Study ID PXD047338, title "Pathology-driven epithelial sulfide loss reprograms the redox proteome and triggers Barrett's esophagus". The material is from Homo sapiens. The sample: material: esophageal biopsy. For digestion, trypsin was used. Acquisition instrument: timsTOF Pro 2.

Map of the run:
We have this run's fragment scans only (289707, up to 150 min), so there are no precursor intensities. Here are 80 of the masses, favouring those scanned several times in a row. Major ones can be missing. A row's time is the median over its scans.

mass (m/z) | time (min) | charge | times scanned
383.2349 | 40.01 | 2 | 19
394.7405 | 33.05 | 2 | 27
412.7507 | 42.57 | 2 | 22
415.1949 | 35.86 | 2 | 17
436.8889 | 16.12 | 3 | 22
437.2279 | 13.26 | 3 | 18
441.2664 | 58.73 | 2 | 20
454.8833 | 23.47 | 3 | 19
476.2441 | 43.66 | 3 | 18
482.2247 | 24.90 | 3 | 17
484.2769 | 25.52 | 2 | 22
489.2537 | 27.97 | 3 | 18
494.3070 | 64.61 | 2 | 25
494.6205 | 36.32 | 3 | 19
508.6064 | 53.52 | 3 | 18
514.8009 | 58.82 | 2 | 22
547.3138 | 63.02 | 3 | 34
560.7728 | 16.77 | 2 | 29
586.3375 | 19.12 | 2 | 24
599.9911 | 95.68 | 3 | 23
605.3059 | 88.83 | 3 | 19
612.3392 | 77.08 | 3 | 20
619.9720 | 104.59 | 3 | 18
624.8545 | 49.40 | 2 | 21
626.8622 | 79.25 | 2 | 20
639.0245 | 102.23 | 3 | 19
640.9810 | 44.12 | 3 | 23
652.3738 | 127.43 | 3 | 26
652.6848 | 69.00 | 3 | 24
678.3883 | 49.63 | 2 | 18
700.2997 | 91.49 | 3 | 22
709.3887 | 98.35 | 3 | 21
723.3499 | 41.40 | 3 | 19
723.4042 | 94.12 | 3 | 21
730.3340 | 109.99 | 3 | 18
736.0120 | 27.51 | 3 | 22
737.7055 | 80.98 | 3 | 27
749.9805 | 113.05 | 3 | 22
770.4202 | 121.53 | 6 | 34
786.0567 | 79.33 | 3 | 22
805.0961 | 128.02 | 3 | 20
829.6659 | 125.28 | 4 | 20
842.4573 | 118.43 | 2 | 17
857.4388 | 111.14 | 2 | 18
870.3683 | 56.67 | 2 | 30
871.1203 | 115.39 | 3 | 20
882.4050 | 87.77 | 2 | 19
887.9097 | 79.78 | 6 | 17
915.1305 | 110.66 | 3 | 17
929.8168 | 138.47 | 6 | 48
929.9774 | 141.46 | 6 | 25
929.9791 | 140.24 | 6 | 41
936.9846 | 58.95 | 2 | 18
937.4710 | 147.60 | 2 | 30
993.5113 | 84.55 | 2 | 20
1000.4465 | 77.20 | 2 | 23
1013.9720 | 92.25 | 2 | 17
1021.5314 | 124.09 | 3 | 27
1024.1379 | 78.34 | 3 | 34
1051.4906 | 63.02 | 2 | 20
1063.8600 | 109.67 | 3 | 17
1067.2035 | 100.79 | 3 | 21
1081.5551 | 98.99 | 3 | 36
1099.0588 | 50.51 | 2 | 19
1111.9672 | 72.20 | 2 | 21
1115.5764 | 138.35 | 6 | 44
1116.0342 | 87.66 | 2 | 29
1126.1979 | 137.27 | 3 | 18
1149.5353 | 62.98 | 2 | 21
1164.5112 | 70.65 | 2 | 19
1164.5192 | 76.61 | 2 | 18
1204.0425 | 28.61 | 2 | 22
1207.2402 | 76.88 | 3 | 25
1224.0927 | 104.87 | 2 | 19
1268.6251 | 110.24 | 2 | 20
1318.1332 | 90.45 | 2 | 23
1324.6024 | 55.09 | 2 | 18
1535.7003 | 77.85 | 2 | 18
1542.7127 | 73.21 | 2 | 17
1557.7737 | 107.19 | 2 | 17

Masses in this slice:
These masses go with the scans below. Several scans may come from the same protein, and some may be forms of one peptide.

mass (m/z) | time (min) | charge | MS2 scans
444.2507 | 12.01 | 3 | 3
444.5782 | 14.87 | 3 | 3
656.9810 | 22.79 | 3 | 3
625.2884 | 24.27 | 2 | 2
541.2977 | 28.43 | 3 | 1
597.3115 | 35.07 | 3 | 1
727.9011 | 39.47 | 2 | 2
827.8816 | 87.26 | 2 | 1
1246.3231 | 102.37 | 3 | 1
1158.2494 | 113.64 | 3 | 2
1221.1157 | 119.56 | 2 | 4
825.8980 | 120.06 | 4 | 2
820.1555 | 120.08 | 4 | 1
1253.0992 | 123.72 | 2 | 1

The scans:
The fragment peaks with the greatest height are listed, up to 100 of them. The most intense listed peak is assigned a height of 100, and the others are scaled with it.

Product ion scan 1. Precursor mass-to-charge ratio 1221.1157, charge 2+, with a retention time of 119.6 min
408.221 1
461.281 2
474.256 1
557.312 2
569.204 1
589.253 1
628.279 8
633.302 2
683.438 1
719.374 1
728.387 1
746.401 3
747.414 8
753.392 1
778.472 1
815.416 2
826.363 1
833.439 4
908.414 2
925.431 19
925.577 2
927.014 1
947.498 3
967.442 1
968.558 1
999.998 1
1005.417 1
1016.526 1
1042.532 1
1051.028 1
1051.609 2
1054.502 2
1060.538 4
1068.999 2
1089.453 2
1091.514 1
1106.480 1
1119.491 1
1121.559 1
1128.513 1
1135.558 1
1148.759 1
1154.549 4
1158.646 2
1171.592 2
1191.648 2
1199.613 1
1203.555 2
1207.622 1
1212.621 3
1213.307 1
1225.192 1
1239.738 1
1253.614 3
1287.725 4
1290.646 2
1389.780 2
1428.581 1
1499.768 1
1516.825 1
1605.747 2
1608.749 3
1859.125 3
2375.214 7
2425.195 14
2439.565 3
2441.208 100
Labelled peaks:
ion	m/z
y3 +NFK	408.221
y5 +GM(+31.99)	628.279
y8 +PTV	925.431
y10 +TQ	1154.549
y11 +V	1253.614
b7	746.401
b8 +S	833.439
b9 +N	947.498
b14	1516.825
y8-17	908.414
b7-18	728.387
b8-18	815.416
b11-17	1171.592
b14-17	1499.768
precursor-17^2+	1212.621
Suggested sequence: LLDFGSLSNLQVTQPTVGM(+31.99)NFK
Match probability: 35%
Other candidates: none of these [65%]
Source protein: Small ribosomal subunit protein eS17 (RPS17, P08708), if the peptide is right

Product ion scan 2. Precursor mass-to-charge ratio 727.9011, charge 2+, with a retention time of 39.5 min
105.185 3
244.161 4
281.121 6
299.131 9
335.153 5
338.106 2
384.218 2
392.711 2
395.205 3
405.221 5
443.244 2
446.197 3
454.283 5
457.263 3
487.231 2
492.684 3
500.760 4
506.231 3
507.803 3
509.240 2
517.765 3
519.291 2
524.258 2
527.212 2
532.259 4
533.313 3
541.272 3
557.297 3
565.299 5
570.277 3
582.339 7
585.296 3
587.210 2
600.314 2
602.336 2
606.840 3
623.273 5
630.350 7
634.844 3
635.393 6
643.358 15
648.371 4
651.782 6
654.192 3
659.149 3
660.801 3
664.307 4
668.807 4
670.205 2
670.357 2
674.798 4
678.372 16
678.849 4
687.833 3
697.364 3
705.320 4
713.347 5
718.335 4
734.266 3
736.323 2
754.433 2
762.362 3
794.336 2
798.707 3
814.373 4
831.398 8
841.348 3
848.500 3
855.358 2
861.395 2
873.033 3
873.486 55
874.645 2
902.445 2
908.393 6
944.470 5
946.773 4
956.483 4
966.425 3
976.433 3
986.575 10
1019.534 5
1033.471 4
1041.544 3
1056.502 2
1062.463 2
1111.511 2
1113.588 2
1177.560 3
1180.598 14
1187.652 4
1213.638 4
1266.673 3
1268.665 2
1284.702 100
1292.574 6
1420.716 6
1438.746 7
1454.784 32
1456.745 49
Labelled peaks:
ion	m/z
y2 +PK	244.161
y6	648.371
y8 +PQ	873.486
y9 +L	986.575
y11 +SN	1187.652
y12 +P	1284.702
y13^2+ +A	678.372
y12-18	1266.673
b6-17	565.299
b11-17^2+	541.272
internal PSN-18	281.121
internal PSN	299.131
internal GHPL	405.221
Suggested sequence: VAPSNLPQGHPLPK
Match probability: 95%
Other candidates: none close
Source protein: Uncharacterized protein C6orf132 (C6orf132, Q5T0Z8)

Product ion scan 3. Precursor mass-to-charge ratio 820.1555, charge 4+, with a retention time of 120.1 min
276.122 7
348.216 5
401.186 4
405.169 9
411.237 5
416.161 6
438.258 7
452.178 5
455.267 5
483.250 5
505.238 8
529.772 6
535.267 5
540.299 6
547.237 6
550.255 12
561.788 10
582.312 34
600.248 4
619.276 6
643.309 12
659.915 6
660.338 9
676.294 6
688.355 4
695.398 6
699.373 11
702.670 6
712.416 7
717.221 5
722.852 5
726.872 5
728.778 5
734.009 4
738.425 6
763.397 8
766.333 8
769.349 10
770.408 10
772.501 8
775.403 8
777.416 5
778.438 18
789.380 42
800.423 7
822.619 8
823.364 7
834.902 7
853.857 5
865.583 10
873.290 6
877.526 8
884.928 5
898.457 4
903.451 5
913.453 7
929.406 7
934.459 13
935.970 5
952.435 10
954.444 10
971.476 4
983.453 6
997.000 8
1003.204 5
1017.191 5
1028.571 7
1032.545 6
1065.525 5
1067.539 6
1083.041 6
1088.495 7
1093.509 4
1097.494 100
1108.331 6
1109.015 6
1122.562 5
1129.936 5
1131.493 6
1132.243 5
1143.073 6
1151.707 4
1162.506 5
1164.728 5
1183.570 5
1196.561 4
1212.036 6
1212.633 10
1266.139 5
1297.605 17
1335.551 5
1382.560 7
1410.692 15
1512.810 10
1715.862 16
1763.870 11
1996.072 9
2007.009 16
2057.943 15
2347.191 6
Labelled peaks:
ion	m/z
y4	505.238
y5 +N	619.276
y6 +F	766.333
y7 +Y	929.406
y9 +PA	1097.494
y10 +V	1196.561
y11 +T	1297.605
y12 +I	1410.692
y18^2+	997.000
b7	789.380
b8 +Y	952.435
b9 +L	1065.525
b10 +G	1122.562
b11^2+ +Y	643.309
b16^2+	884.928
b17^2+ +V	934.459
Suggested sequence: M(+15.99)KEIAEAYLGYPVTN(+0.98)AVITVPAYFNDSQR
Match probability: 85%
Other candidates: none of these [15%]
Source protein: Heat shock 70 kDa protein 1A (HSPA1A, P0DMV8)

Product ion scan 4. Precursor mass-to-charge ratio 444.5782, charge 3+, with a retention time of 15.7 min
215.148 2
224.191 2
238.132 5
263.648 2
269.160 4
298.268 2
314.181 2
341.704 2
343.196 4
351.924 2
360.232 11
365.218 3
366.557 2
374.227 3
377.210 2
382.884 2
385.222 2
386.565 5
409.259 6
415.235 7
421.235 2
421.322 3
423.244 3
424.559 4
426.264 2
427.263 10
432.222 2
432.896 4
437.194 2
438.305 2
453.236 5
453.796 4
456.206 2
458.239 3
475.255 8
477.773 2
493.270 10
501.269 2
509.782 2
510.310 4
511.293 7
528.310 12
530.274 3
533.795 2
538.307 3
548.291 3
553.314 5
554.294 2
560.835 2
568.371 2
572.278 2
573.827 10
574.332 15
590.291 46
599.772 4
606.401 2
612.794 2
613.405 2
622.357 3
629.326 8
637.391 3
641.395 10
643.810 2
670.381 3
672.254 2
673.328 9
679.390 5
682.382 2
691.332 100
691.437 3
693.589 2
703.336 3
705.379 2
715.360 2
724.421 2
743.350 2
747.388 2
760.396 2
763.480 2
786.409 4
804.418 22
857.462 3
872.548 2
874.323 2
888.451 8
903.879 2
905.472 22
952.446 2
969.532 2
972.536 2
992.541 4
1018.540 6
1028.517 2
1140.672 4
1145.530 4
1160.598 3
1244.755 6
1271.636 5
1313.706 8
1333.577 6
Labelled peaks:
ion	m/z
y3 +KGR	360.232
y4 +D	475.255
y4^2+	238.132
y5 +N(+0.98)	590.291
y6 +T	691.332
y7 +I	804.418
y8 +T	905.472
y8^2+	453.236
y9 +I	1018.540
y9^2+	509.782
y10^2+ +K	573.827
y10^3+	382.884
b3 +ANK	314.181
b4 +I	427.263
b5 +T	528.310
b6 +I	641.395
b8 +TN(+0.98)	857.462
y4-17	458.239
y5-18	572.278
y6-18	673.328
y7-18	786.409
y8-17	888.451
y9-17^2+	501.269
b4-18	409.259
b5-18	510.310
b5-17	511.293
b7-18	724.421
Suggested sequence: ANKITITN(+0.98)DKGR
Match probability: 99%
Other candidates: none close
Source protein: Heat shock 70 kDa protein 1A (HSPA1A, P0DMV8) (or a close relative)

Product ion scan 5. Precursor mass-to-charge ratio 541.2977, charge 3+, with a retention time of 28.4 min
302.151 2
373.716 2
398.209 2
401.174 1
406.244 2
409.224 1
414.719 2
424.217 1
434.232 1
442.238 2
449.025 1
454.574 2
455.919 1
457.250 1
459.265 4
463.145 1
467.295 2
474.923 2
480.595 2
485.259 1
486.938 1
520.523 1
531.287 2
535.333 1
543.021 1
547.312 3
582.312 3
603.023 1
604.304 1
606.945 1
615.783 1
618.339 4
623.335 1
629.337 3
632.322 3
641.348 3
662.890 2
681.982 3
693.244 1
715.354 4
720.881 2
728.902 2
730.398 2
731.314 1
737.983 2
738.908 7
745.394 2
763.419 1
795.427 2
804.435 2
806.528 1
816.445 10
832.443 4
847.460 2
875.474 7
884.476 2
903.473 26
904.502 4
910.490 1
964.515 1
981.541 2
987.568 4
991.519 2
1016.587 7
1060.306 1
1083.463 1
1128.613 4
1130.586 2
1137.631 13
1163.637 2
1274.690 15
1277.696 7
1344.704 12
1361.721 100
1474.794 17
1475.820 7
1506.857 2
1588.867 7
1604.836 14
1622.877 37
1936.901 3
Labelled peaks:
ion	m/z
y4	459.265
y7 +TVA	730.398
y9 +GP	884.476
y10 +P	981.541
y11 +R	1137.631
y12 +H	1274.690
y13 +S	1361.721
y14 +L	1474.794
b4	485.259
b5 +R	641.348
b7 +PG	795.427
b7^2+	398.209
b11	1163.637
b11^2+	582.312
y4-17	442.238
y9-17^2+	434.232
y10-17	964.515
y12-17^2+	629.337
y13-17	1344.704
y14-18^2+	728.902
b5-18	623.335
a4	457.250
Suggested sequence: FLSHRPGPTVAPQSK
Match probability: 99%
Other candidates: none close
Source protein: Uncharacterized protein C6orf132 (C6orf132, Q5T0Z8)

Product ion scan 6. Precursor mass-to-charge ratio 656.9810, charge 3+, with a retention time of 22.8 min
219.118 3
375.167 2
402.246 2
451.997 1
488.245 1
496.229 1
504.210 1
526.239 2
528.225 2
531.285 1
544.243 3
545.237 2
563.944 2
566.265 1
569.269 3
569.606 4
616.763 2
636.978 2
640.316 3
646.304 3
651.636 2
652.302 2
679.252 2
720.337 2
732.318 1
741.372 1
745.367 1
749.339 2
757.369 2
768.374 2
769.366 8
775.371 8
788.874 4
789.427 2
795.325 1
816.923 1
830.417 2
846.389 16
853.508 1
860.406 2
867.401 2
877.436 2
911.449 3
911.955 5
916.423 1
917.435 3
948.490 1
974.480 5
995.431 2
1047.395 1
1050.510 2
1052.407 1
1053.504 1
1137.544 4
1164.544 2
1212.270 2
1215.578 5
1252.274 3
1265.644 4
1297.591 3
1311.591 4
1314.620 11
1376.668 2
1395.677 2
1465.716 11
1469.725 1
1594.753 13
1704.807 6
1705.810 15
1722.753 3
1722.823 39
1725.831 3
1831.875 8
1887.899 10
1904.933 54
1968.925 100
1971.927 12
Labelled peaks:
ion	m/z
y3 +VQR	402.246
y4 +E	531.285
y5 +D	646.304
y7 +AE	846.389
y8 +K	974.480
y9 +Y	1137.544
y9^2+	569.269
y10 +K	1265.644
y12 +AE	1465.716
y13 +E	1594.753
y14 +Q	1722.823
y15^2+ +V	911.449
b3 +M(+15.99)VQ	375.167
b4 +E	504.210
b8	995.431
y11-18	1376.668
y13-18^2+	788.874
y14-18	1704.807
y14-17	1705.810
a2	219.118
precursor	1968.925
y15^2+ isotope	911.955
Suggested sequence: M(+15.99)VQEAEKYKAEDEVQR
Match probability: 99%
Other candidates: none close
Source protein: Heat shock 70 kDa protein 1A (HSPA1A, P0DMV8)

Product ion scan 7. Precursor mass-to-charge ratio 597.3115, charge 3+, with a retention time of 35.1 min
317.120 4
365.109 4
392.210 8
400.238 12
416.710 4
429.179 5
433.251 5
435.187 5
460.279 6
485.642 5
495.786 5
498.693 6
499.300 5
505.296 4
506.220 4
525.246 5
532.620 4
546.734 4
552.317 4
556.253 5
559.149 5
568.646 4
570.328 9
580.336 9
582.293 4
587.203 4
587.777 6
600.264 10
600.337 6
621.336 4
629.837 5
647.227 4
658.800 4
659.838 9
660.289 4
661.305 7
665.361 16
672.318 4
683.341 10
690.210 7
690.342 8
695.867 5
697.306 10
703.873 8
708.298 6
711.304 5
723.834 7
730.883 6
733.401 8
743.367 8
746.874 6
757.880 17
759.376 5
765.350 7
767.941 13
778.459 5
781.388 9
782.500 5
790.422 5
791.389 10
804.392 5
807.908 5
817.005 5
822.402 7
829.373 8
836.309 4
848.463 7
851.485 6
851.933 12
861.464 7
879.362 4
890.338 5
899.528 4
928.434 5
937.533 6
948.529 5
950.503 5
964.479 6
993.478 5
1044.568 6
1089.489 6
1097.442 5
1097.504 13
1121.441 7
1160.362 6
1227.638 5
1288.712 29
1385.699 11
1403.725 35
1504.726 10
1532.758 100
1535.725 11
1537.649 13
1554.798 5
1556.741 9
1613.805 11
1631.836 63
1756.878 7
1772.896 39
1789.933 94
Labelled peaks: none
Suggested sequence: unassigned

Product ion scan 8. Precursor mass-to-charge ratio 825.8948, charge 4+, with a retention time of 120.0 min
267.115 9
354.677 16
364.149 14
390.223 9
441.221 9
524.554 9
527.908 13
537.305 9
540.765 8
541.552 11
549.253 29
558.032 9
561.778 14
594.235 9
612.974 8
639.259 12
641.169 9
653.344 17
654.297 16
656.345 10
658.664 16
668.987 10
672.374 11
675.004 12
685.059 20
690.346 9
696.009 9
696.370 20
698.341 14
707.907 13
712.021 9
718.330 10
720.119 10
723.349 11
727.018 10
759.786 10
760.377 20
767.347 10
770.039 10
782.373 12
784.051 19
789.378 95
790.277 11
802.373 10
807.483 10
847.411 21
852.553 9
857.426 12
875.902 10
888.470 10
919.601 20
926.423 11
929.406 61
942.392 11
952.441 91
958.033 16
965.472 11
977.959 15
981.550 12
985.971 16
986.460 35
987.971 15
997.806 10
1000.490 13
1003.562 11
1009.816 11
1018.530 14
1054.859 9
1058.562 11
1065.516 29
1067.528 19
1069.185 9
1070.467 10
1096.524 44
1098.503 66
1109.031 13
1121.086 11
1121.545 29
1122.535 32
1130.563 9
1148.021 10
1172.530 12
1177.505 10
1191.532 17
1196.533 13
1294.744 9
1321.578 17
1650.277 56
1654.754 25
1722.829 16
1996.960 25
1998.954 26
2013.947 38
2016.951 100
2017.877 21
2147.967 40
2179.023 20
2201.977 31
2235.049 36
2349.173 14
Labelled peaks: none
Suggested sequence: none found

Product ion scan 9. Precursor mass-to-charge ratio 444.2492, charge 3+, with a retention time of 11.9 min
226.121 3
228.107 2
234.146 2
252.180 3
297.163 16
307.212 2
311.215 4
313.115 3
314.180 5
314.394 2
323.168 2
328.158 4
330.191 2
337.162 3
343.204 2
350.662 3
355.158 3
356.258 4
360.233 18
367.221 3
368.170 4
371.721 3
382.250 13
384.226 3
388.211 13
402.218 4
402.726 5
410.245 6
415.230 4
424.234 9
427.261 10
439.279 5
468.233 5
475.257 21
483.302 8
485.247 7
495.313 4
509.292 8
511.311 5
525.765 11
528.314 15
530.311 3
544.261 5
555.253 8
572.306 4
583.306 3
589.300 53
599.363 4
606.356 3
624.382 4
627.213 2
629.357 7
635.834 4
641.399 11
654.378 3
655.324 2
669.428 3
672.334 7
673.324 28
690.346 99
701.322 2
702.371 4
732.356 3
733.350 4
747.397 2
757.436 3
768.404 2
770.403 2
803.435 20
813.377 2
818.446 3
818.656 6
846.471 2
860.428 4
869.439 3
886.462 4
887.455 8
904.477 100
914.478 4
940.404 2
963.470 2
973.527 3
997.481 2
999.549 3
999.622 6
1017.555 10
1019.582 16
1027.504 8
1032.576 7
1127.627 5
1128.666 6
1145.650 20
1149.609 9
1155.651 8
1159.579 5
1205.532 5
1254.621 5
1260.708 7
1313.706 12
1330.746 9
Relative to scan 4, this peptide measures about 0.99 Da lighter. Shared peaks include scan 4's b3, b4, b5, b6, y3 and y4. Moved by the same mass: scan 4's y5 to 589.300, y6 to 690.346, y7 to 803.435, y8 to 904.477, y9 to 1017.555.
Labelled peaks:
ion	m/z
y3 +KGR	360.233
y4 +D	475.257
y5 +N	589.300
y6 +T	690.346
y7 +I	803.435
y7^2+	402.218
y8 +T	904.477
y9 +I	1017.555
y9^2+	509.292
y10 +K	1145.650
b3 +ANK	314.180
b4 +I	427.261
b5 +T	528.314
b6 +I	641.399
b7^2+ +T	371.721
y3-17	343.204
y6-18	672.334
y6-17	673.324
y6-17^2+	337.162
y8-18	886.462
y8-17	887.455
y9-18	999.549
y10-18	1127.627
b4-17	410.245
Suggested sequence: ANKITITNDKGR
Match probability: 99%
Other candidates: none close
Source protein: Heat shock 70 kDa protein 1A (HSPA1A, P0DMV8) (or a close relative)

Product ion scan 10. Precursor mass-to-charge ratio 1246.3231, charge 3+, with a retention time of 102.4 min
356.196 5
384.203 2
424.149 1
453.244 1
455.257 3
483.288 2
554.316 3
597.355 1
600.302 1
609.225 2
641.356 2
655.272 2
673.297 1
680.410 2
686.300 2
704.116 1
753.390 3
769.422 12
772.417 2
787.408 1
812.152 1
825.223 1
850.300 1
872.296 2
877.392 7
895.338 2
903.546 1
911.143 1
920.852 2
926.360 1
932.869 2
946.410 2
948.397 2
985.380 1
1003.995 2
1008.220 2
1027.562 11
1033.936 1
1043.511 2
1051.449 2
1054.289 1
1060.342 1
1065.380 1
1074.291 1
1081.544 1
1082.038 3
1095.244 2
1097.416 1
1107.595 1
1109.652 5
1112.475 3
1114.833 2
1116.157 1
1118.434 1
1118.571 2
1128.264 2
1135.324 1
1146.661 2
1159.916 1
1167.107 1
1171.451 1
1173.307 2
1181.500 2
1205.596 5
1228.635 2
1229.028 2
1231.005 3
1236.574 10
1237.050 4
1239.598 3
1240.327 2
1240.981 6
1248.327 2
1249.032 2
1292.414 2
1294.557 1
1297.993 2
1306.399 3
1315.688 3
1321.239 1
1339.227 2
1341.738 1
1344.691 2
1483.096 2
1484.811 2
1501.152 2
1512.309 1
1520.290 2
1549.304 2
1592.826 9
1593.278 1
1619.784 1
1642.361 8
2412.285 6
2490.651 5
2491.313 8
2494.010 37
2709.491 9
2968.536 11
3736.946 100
Labelled peaks:
ion	m/z
y10	1027.562
y13 +M(+15.99)VA	1344.691
y20^2+	1081.544
y25^2+	1315.688
y28 +PLQ	2968.536
y28^2+	1484.811
y29^2+ +A	1520.290
b4	356.196
b5 +V	455.257
b6 +V	554.316
b7 +S	641.356
b9 +GA	769.422
b12 +PLQ	1107.595
precursor-18^3+	1240.327
precursor	3736.946
y20^2+ isotope	1082.038
Suggested sequence: ANVAVVSGAPLQGQLVARPSSINYM(+15.99)VAPVTGNDVGIR
Match probability: 90%
Other candidates: none close
Source protein: Syntenin-1 (SDCBP, O00560)

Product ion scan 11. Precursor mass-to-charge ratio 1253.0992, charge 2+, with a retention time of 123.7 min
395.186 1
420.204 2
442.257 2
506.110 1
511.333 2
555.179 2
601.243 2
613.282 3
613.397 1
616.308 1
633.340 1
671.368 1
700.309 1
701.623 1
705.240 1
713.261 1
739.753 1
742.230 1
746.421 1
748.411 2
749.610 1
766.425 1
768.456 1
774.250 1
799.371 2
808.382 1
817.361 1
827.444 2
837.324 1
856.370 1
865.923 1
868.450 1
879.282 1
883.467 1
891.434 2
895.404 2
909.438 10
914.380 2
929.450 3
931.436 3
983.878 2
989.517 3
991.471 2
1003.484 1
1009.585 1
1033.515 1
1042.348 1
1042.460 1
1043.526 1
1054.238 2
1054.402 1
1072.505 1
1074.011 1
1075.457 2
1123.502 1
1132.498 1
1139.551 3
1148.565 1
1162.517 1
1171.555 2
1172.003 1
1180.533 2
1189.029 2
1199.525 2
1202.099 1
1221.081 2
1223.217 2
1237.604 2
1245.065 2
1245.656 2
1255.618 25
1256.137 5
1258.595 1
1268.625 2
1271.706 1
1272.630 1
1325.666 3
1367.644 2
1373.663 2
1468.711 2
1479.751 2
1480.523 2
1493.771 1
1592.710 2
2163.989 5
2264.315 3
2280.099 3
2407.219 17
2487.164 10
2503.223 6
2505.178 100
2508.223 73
Labelled peaks:
ion	m/z
y8	909.438
y11 +VTQ	1237.604
y19	2163.989
b12	1367.644
b13 +T	1468.711
y8-18	891.434
y19-98^2+	1033.515
b9-98	929.450
b10-17	1123.502
precursor	2505.178
Suggested sequence: LLDFGSLS(+79.97)NLQVTQPTVGM(+15.99)NFK
Match probability: 25%
Other candidates: LLDFGS(+79.97)LSNLQVTQPTVGM(+15.99)NFK [20%]; LLDFGSLSNLQVT(+79.97)QPTVGM(+15.99)NFK [10%]; none of these [45%]
Source protein: Small ribosomal subunit protein eS17 (RPS17, P08708), if the peptide is right

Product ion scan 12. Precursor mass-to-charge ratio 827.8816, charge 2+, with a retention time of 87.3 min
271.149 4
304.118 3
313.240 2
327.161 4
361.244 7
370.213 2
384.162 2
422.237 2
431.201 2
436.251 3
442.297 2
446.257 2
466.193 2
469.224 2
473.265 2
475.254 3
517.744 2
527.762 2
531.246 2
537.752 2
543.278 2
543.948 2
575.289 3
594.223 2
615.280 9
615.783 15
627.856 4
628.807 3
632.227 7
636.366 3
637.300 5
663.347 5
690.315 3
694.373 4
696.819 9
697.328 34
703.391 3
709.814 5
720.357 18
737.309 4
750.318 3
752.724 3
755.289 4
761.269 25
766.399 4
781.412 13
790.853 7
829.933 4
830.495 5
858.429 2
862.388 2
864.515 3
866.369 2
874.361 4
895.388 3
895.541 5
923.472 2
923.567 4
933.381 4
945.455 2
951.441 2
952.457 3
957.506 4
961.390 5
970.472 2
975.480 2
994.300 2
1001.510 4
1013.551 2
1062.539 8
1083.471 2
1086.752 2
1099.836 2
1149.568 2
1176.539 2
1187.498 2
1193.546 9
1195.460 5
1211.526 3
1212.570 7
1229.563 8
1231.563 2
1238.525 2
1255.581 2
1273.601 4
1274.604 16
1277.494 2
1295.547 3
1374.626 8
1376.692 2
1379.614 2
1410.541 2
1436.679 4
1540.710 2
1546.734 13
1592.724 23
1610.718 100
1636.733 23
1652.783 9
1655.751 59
Labelled peaks:
ion	m/z
y3 +LTK	361.244
y6 +SM(+15.99)V	694.373
y7 +S	781.412
y10 +E(+23.96)EI	1176.539
y11 +P	1273.601
y11^2+	637.300
y12 +Y	1436.679
b5	632.227
b6 +E	761.269
b7 +I	874.361
b8 +S	961.390
b10 +SM(+15.99)	1195.460
y4-18	442.297
y8-64	830.495
y11-18	1255.581
y12-18^2+	709.814
Suggested sequence: AFYPEEISSM(+15.99)VLTK plus an aluminium ion in place of three protons (+23.958 Da), site not determined
Match probability: 40%
Other candidates: none of these [60%]
Source protein: Heat shock 70 kDa protein 1A (HSPA1A, P0DMV8) (or a close relative), if the peptide is right

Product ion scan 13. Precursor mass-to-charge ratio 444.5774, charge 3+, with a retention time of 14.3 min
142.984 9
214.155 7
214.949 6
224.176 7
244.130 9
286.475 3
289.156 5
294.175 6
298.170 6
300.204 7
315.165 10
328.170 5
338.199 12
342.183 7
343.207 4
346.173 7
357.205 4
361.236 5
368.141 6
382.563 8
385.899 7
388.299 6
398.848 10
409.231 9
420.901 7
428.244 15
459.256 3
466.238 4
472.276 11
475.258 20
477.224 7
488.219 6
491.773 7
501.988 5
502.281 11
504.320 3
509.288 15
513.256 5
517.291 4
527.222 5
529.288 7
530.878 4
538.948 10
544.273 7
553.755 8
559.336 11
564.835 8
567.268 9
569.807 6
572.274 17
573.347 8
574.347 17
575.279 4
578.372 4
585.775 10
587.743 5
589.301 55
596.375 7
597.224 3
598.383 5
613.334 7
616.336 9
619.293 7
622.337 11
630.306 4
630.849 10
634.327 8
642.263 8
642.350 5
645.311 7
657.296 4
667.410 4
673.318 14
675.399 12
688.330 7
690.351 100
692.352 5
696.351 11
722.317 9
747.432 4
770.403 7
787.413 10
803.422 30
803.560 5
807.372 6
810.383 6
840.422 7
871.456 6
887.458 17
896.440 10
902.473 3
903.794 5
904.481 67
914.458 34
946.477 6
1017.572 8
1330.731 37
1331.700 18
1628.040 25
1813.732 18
Compared with scan 9, this peptide measures about 0.98 Da heavier. Recurring here: scan 9's y4, y5, y6, y7, y8, y9 and y9^2+. Moved by the same mass: scan 9's b3 to 315.165, b4 to 428.244, b5 to 529.288.
Labelled peaks:
ion	m/z
y4	475.258
y5 +N	589.301
y6 +T	690.351
y7 +I	803.422
y8 +T	904.481
y9 +I	1017.572
y9^2+	509.288
y11^2+ +N(+0.98)K	630.849
y11^3+	420.901
b3 +AN(+0.98)K	315.165
b4 +I	428.244
b5 +T	529.288
y3-17	343.207
y5-17	572.274
y6-17	673.318
y8-17	887.458
y11-17^2+	622.337
Suggested sequence: AN(+0.98)KITITNDKGR
Match probability: 98%
Other candidates: none close
Source protein: Heat shock 70 kDa protein 1A (HSPA1A, P0DMV8) (or a close relative)

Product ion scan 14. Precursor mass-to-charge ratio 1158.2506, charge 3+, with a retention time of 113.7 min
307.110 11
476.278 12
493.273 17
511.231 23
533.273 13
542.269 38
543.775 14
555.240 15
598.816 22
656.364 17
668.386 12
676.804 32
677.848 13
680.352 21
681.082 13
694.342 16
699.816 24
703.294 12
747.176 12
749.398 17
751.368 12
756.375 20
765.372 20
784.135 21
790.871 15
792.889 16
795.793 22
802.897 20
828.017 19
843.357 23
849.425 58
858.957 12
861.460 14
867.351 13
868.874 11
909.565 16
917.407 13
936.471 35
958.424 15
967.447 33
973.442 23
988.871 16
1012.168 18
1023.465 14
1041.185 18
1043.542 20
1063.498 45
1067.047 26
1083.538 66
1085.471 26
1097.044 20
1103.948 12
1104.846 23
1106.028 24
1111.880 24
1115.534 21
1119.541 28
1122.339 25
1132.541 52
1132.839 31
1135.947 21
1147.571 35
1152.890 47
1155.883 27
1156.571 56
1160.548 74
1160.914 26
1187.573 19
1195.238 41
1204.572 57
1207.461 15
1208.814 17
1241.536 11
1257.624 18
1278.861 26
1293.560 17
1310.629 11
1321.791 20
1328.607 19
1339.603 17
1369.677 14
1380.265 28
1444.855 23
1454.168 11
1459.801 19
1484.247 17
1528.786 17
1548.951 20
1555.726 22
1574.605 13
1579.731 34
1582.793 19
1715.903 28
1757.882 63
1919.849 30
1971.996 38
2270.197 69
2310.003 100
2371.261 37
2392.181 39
Labelled peaks:
ion	m/z
y6	656.364
y10	1083.538
y10^2+	542.269
y11^2+ +I	598.816
y12^2+ +Y	680.352
y16	1757.882
y18 +TL	1971.996
b13	1204.572
b18	1715.903
y10-18^2+	533.273
y28-17^2+	1484.247
b12-18	1115.534
Suggested sequence: SLGGSSLTETEAAPSLTLPSVDYIPQDSPTPSVR
Match probability: 60%
Other candidates: none of these [40%]
Source protein: Uncharacterized protein C6orf132 (C6orf132, Q5T0Z8), if the peptide is right

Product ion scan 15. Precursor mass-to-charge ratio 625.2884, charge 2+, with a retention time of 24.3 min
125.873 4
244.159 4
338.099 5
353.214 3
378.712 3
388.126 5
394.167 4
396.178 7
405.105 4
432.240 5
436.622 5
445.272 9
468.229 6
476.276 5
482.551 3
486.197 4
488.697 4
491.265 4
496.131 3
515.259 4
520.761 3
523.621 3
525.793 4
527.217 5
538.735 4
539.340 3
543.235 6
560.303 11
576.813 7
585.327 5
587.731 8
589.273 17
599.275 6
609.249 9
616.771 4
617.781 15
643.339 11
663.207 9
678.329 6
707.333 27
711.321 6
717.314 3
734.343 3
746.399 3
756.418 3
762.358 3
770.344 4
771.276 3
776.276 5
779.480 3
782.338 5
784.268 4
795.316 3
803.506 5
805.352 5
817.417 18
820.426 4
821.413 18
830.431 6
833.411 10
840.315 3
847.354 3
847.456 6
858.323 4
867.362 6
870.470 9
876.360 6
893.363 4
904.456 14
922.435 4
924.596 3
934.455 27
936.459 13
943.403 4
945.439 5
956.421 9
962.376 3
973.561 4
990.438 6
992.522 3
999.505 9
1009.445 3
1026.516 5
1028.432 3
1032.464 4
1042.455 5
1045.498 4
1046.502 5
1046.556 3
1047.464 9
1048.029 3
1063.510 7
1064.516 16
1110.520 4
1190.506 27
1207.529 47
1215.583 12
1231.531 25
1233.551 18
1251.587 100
Labelled peaks:
ion	m/z
y4	445.272
y5 +D	560.303
y6 +M(+15.99)	707.333
y7 +L	820.426
y8 +N	934.455
y9 +E	1063.510
b5	543.235
y6-64	643.339
y7-64	756.418
y9-64	999.505
y9-18	1045.498
b8-18	858.323
precursor-17^2+	616.771
y9-18 isotope	1046.502
Suggested sequence: GEENLM(+15.99)DAQVK
Match probability: 90%
Other candidates: none close
Source protein: T-complex protein 1 subunit theta (CCT8, P50990)

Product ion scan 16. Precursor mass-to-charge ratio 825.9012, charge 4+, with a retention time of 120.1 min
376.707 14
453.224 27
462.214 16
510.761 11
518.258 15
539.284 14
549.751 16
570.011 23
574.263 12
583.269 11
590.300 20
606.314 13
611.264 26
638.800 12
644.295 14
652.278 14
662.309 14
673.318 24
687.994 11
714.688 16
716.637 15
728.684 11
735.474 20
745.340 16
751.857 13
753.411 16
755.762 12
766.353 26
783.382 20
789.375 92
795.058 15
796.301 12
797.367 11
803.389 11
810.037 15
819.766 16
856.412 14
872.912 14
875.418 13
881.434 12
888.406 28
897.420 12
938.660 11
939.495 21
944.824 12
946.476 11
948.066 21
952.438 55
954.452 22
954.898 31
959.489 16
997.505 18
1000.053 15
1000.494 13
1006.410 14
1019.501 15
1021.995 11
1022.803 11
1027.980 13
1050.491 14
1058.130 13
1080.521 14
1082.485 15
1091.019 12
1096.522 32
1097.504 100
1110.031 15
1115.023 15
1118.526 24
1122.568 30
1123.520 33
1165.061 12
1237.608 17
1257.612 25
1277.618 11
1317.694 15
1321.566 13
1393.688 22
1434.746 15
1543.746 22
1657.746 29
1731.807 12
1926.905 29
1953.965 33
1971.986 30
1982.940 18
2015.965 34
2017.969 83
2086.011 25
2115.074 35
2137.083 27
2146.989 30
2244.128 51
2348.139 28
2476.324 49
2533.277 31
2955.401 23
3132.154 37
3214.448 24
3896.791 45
Labelled peaks: none
Suggested sequence: unidentified

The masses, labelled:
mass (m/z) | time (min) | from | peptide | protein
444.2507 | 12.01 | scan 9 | ANKITITNDKGR | HSPA1A (or a close relative)
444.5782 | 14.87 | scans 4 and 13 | ANKITITN(+0.98)DKGR | HSPA1A (or a close relative)
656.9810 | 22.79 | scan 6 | M(+15.99)VQEAEKYKAEDEVQR | HSPA1A
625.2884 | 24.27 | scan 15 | GEENLM(+15.99)DAQVK | CCT8
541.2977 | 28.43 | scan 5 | FLSHRPGPTVAPQSK | C6orf132
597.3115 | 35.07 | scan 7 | no label | -
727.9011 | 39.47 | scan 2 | VAPSNLPQGHPLPK | C6orf132
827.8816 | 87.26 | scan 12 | AFYPEEISSM(+15.99)VLTK with an aluminium ion in place of three protons (+23.958 Da); the site is not settled (only a guess) | HSPA1A (or a close relative), if the peptide is right
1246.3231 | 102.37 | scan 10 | ANVAVVSGAPLQGQLVARPSSINYM(+15.99)VAPVTGNDVGIR | SDCBP
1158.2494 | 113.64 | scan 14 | SLGGSSLTETEAAPSLTLPSVDYIPQDSPTPSVR (uncertain) | C6orf132, if the peptide is right
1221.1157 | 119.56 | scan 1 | LLDFGSLSNLQVTQPTVGM(+31.99)NFK (only a guess) | RPS17, if the peptide is right
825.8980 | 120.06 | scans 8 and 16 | no label | -
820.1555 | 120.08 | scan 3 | M(+15.99)KEIAEAYLGYPVTN(+0.98)AVITVPAYFNDSQR | HSPA1A
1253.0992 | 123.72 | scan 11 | LLDFGSLS(+79.97)NLQVTQPTVGM(+15.99)NFK (only a guess) | RPS17, if the peptide is right

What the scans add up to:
- Scans 2 and 5: 2 peptides of Uncharacterized protein C6orf132 (C6orf132, Q5T0Z8). These scans cover residues 487-501 and 949-962 of its 1188 residues. Scan 14 may belong here too.
- Scans 3, 4, 6, 9 and 13: 3 peptides of Heat shock 70 kDa protein 1A (HSPA1A, P0DMV8). These scans cover residues 127-155, 498-509 and 518-533 of its 641 residues. 1 of the peptides could also come from a close relative. Scan 12 may belong here too.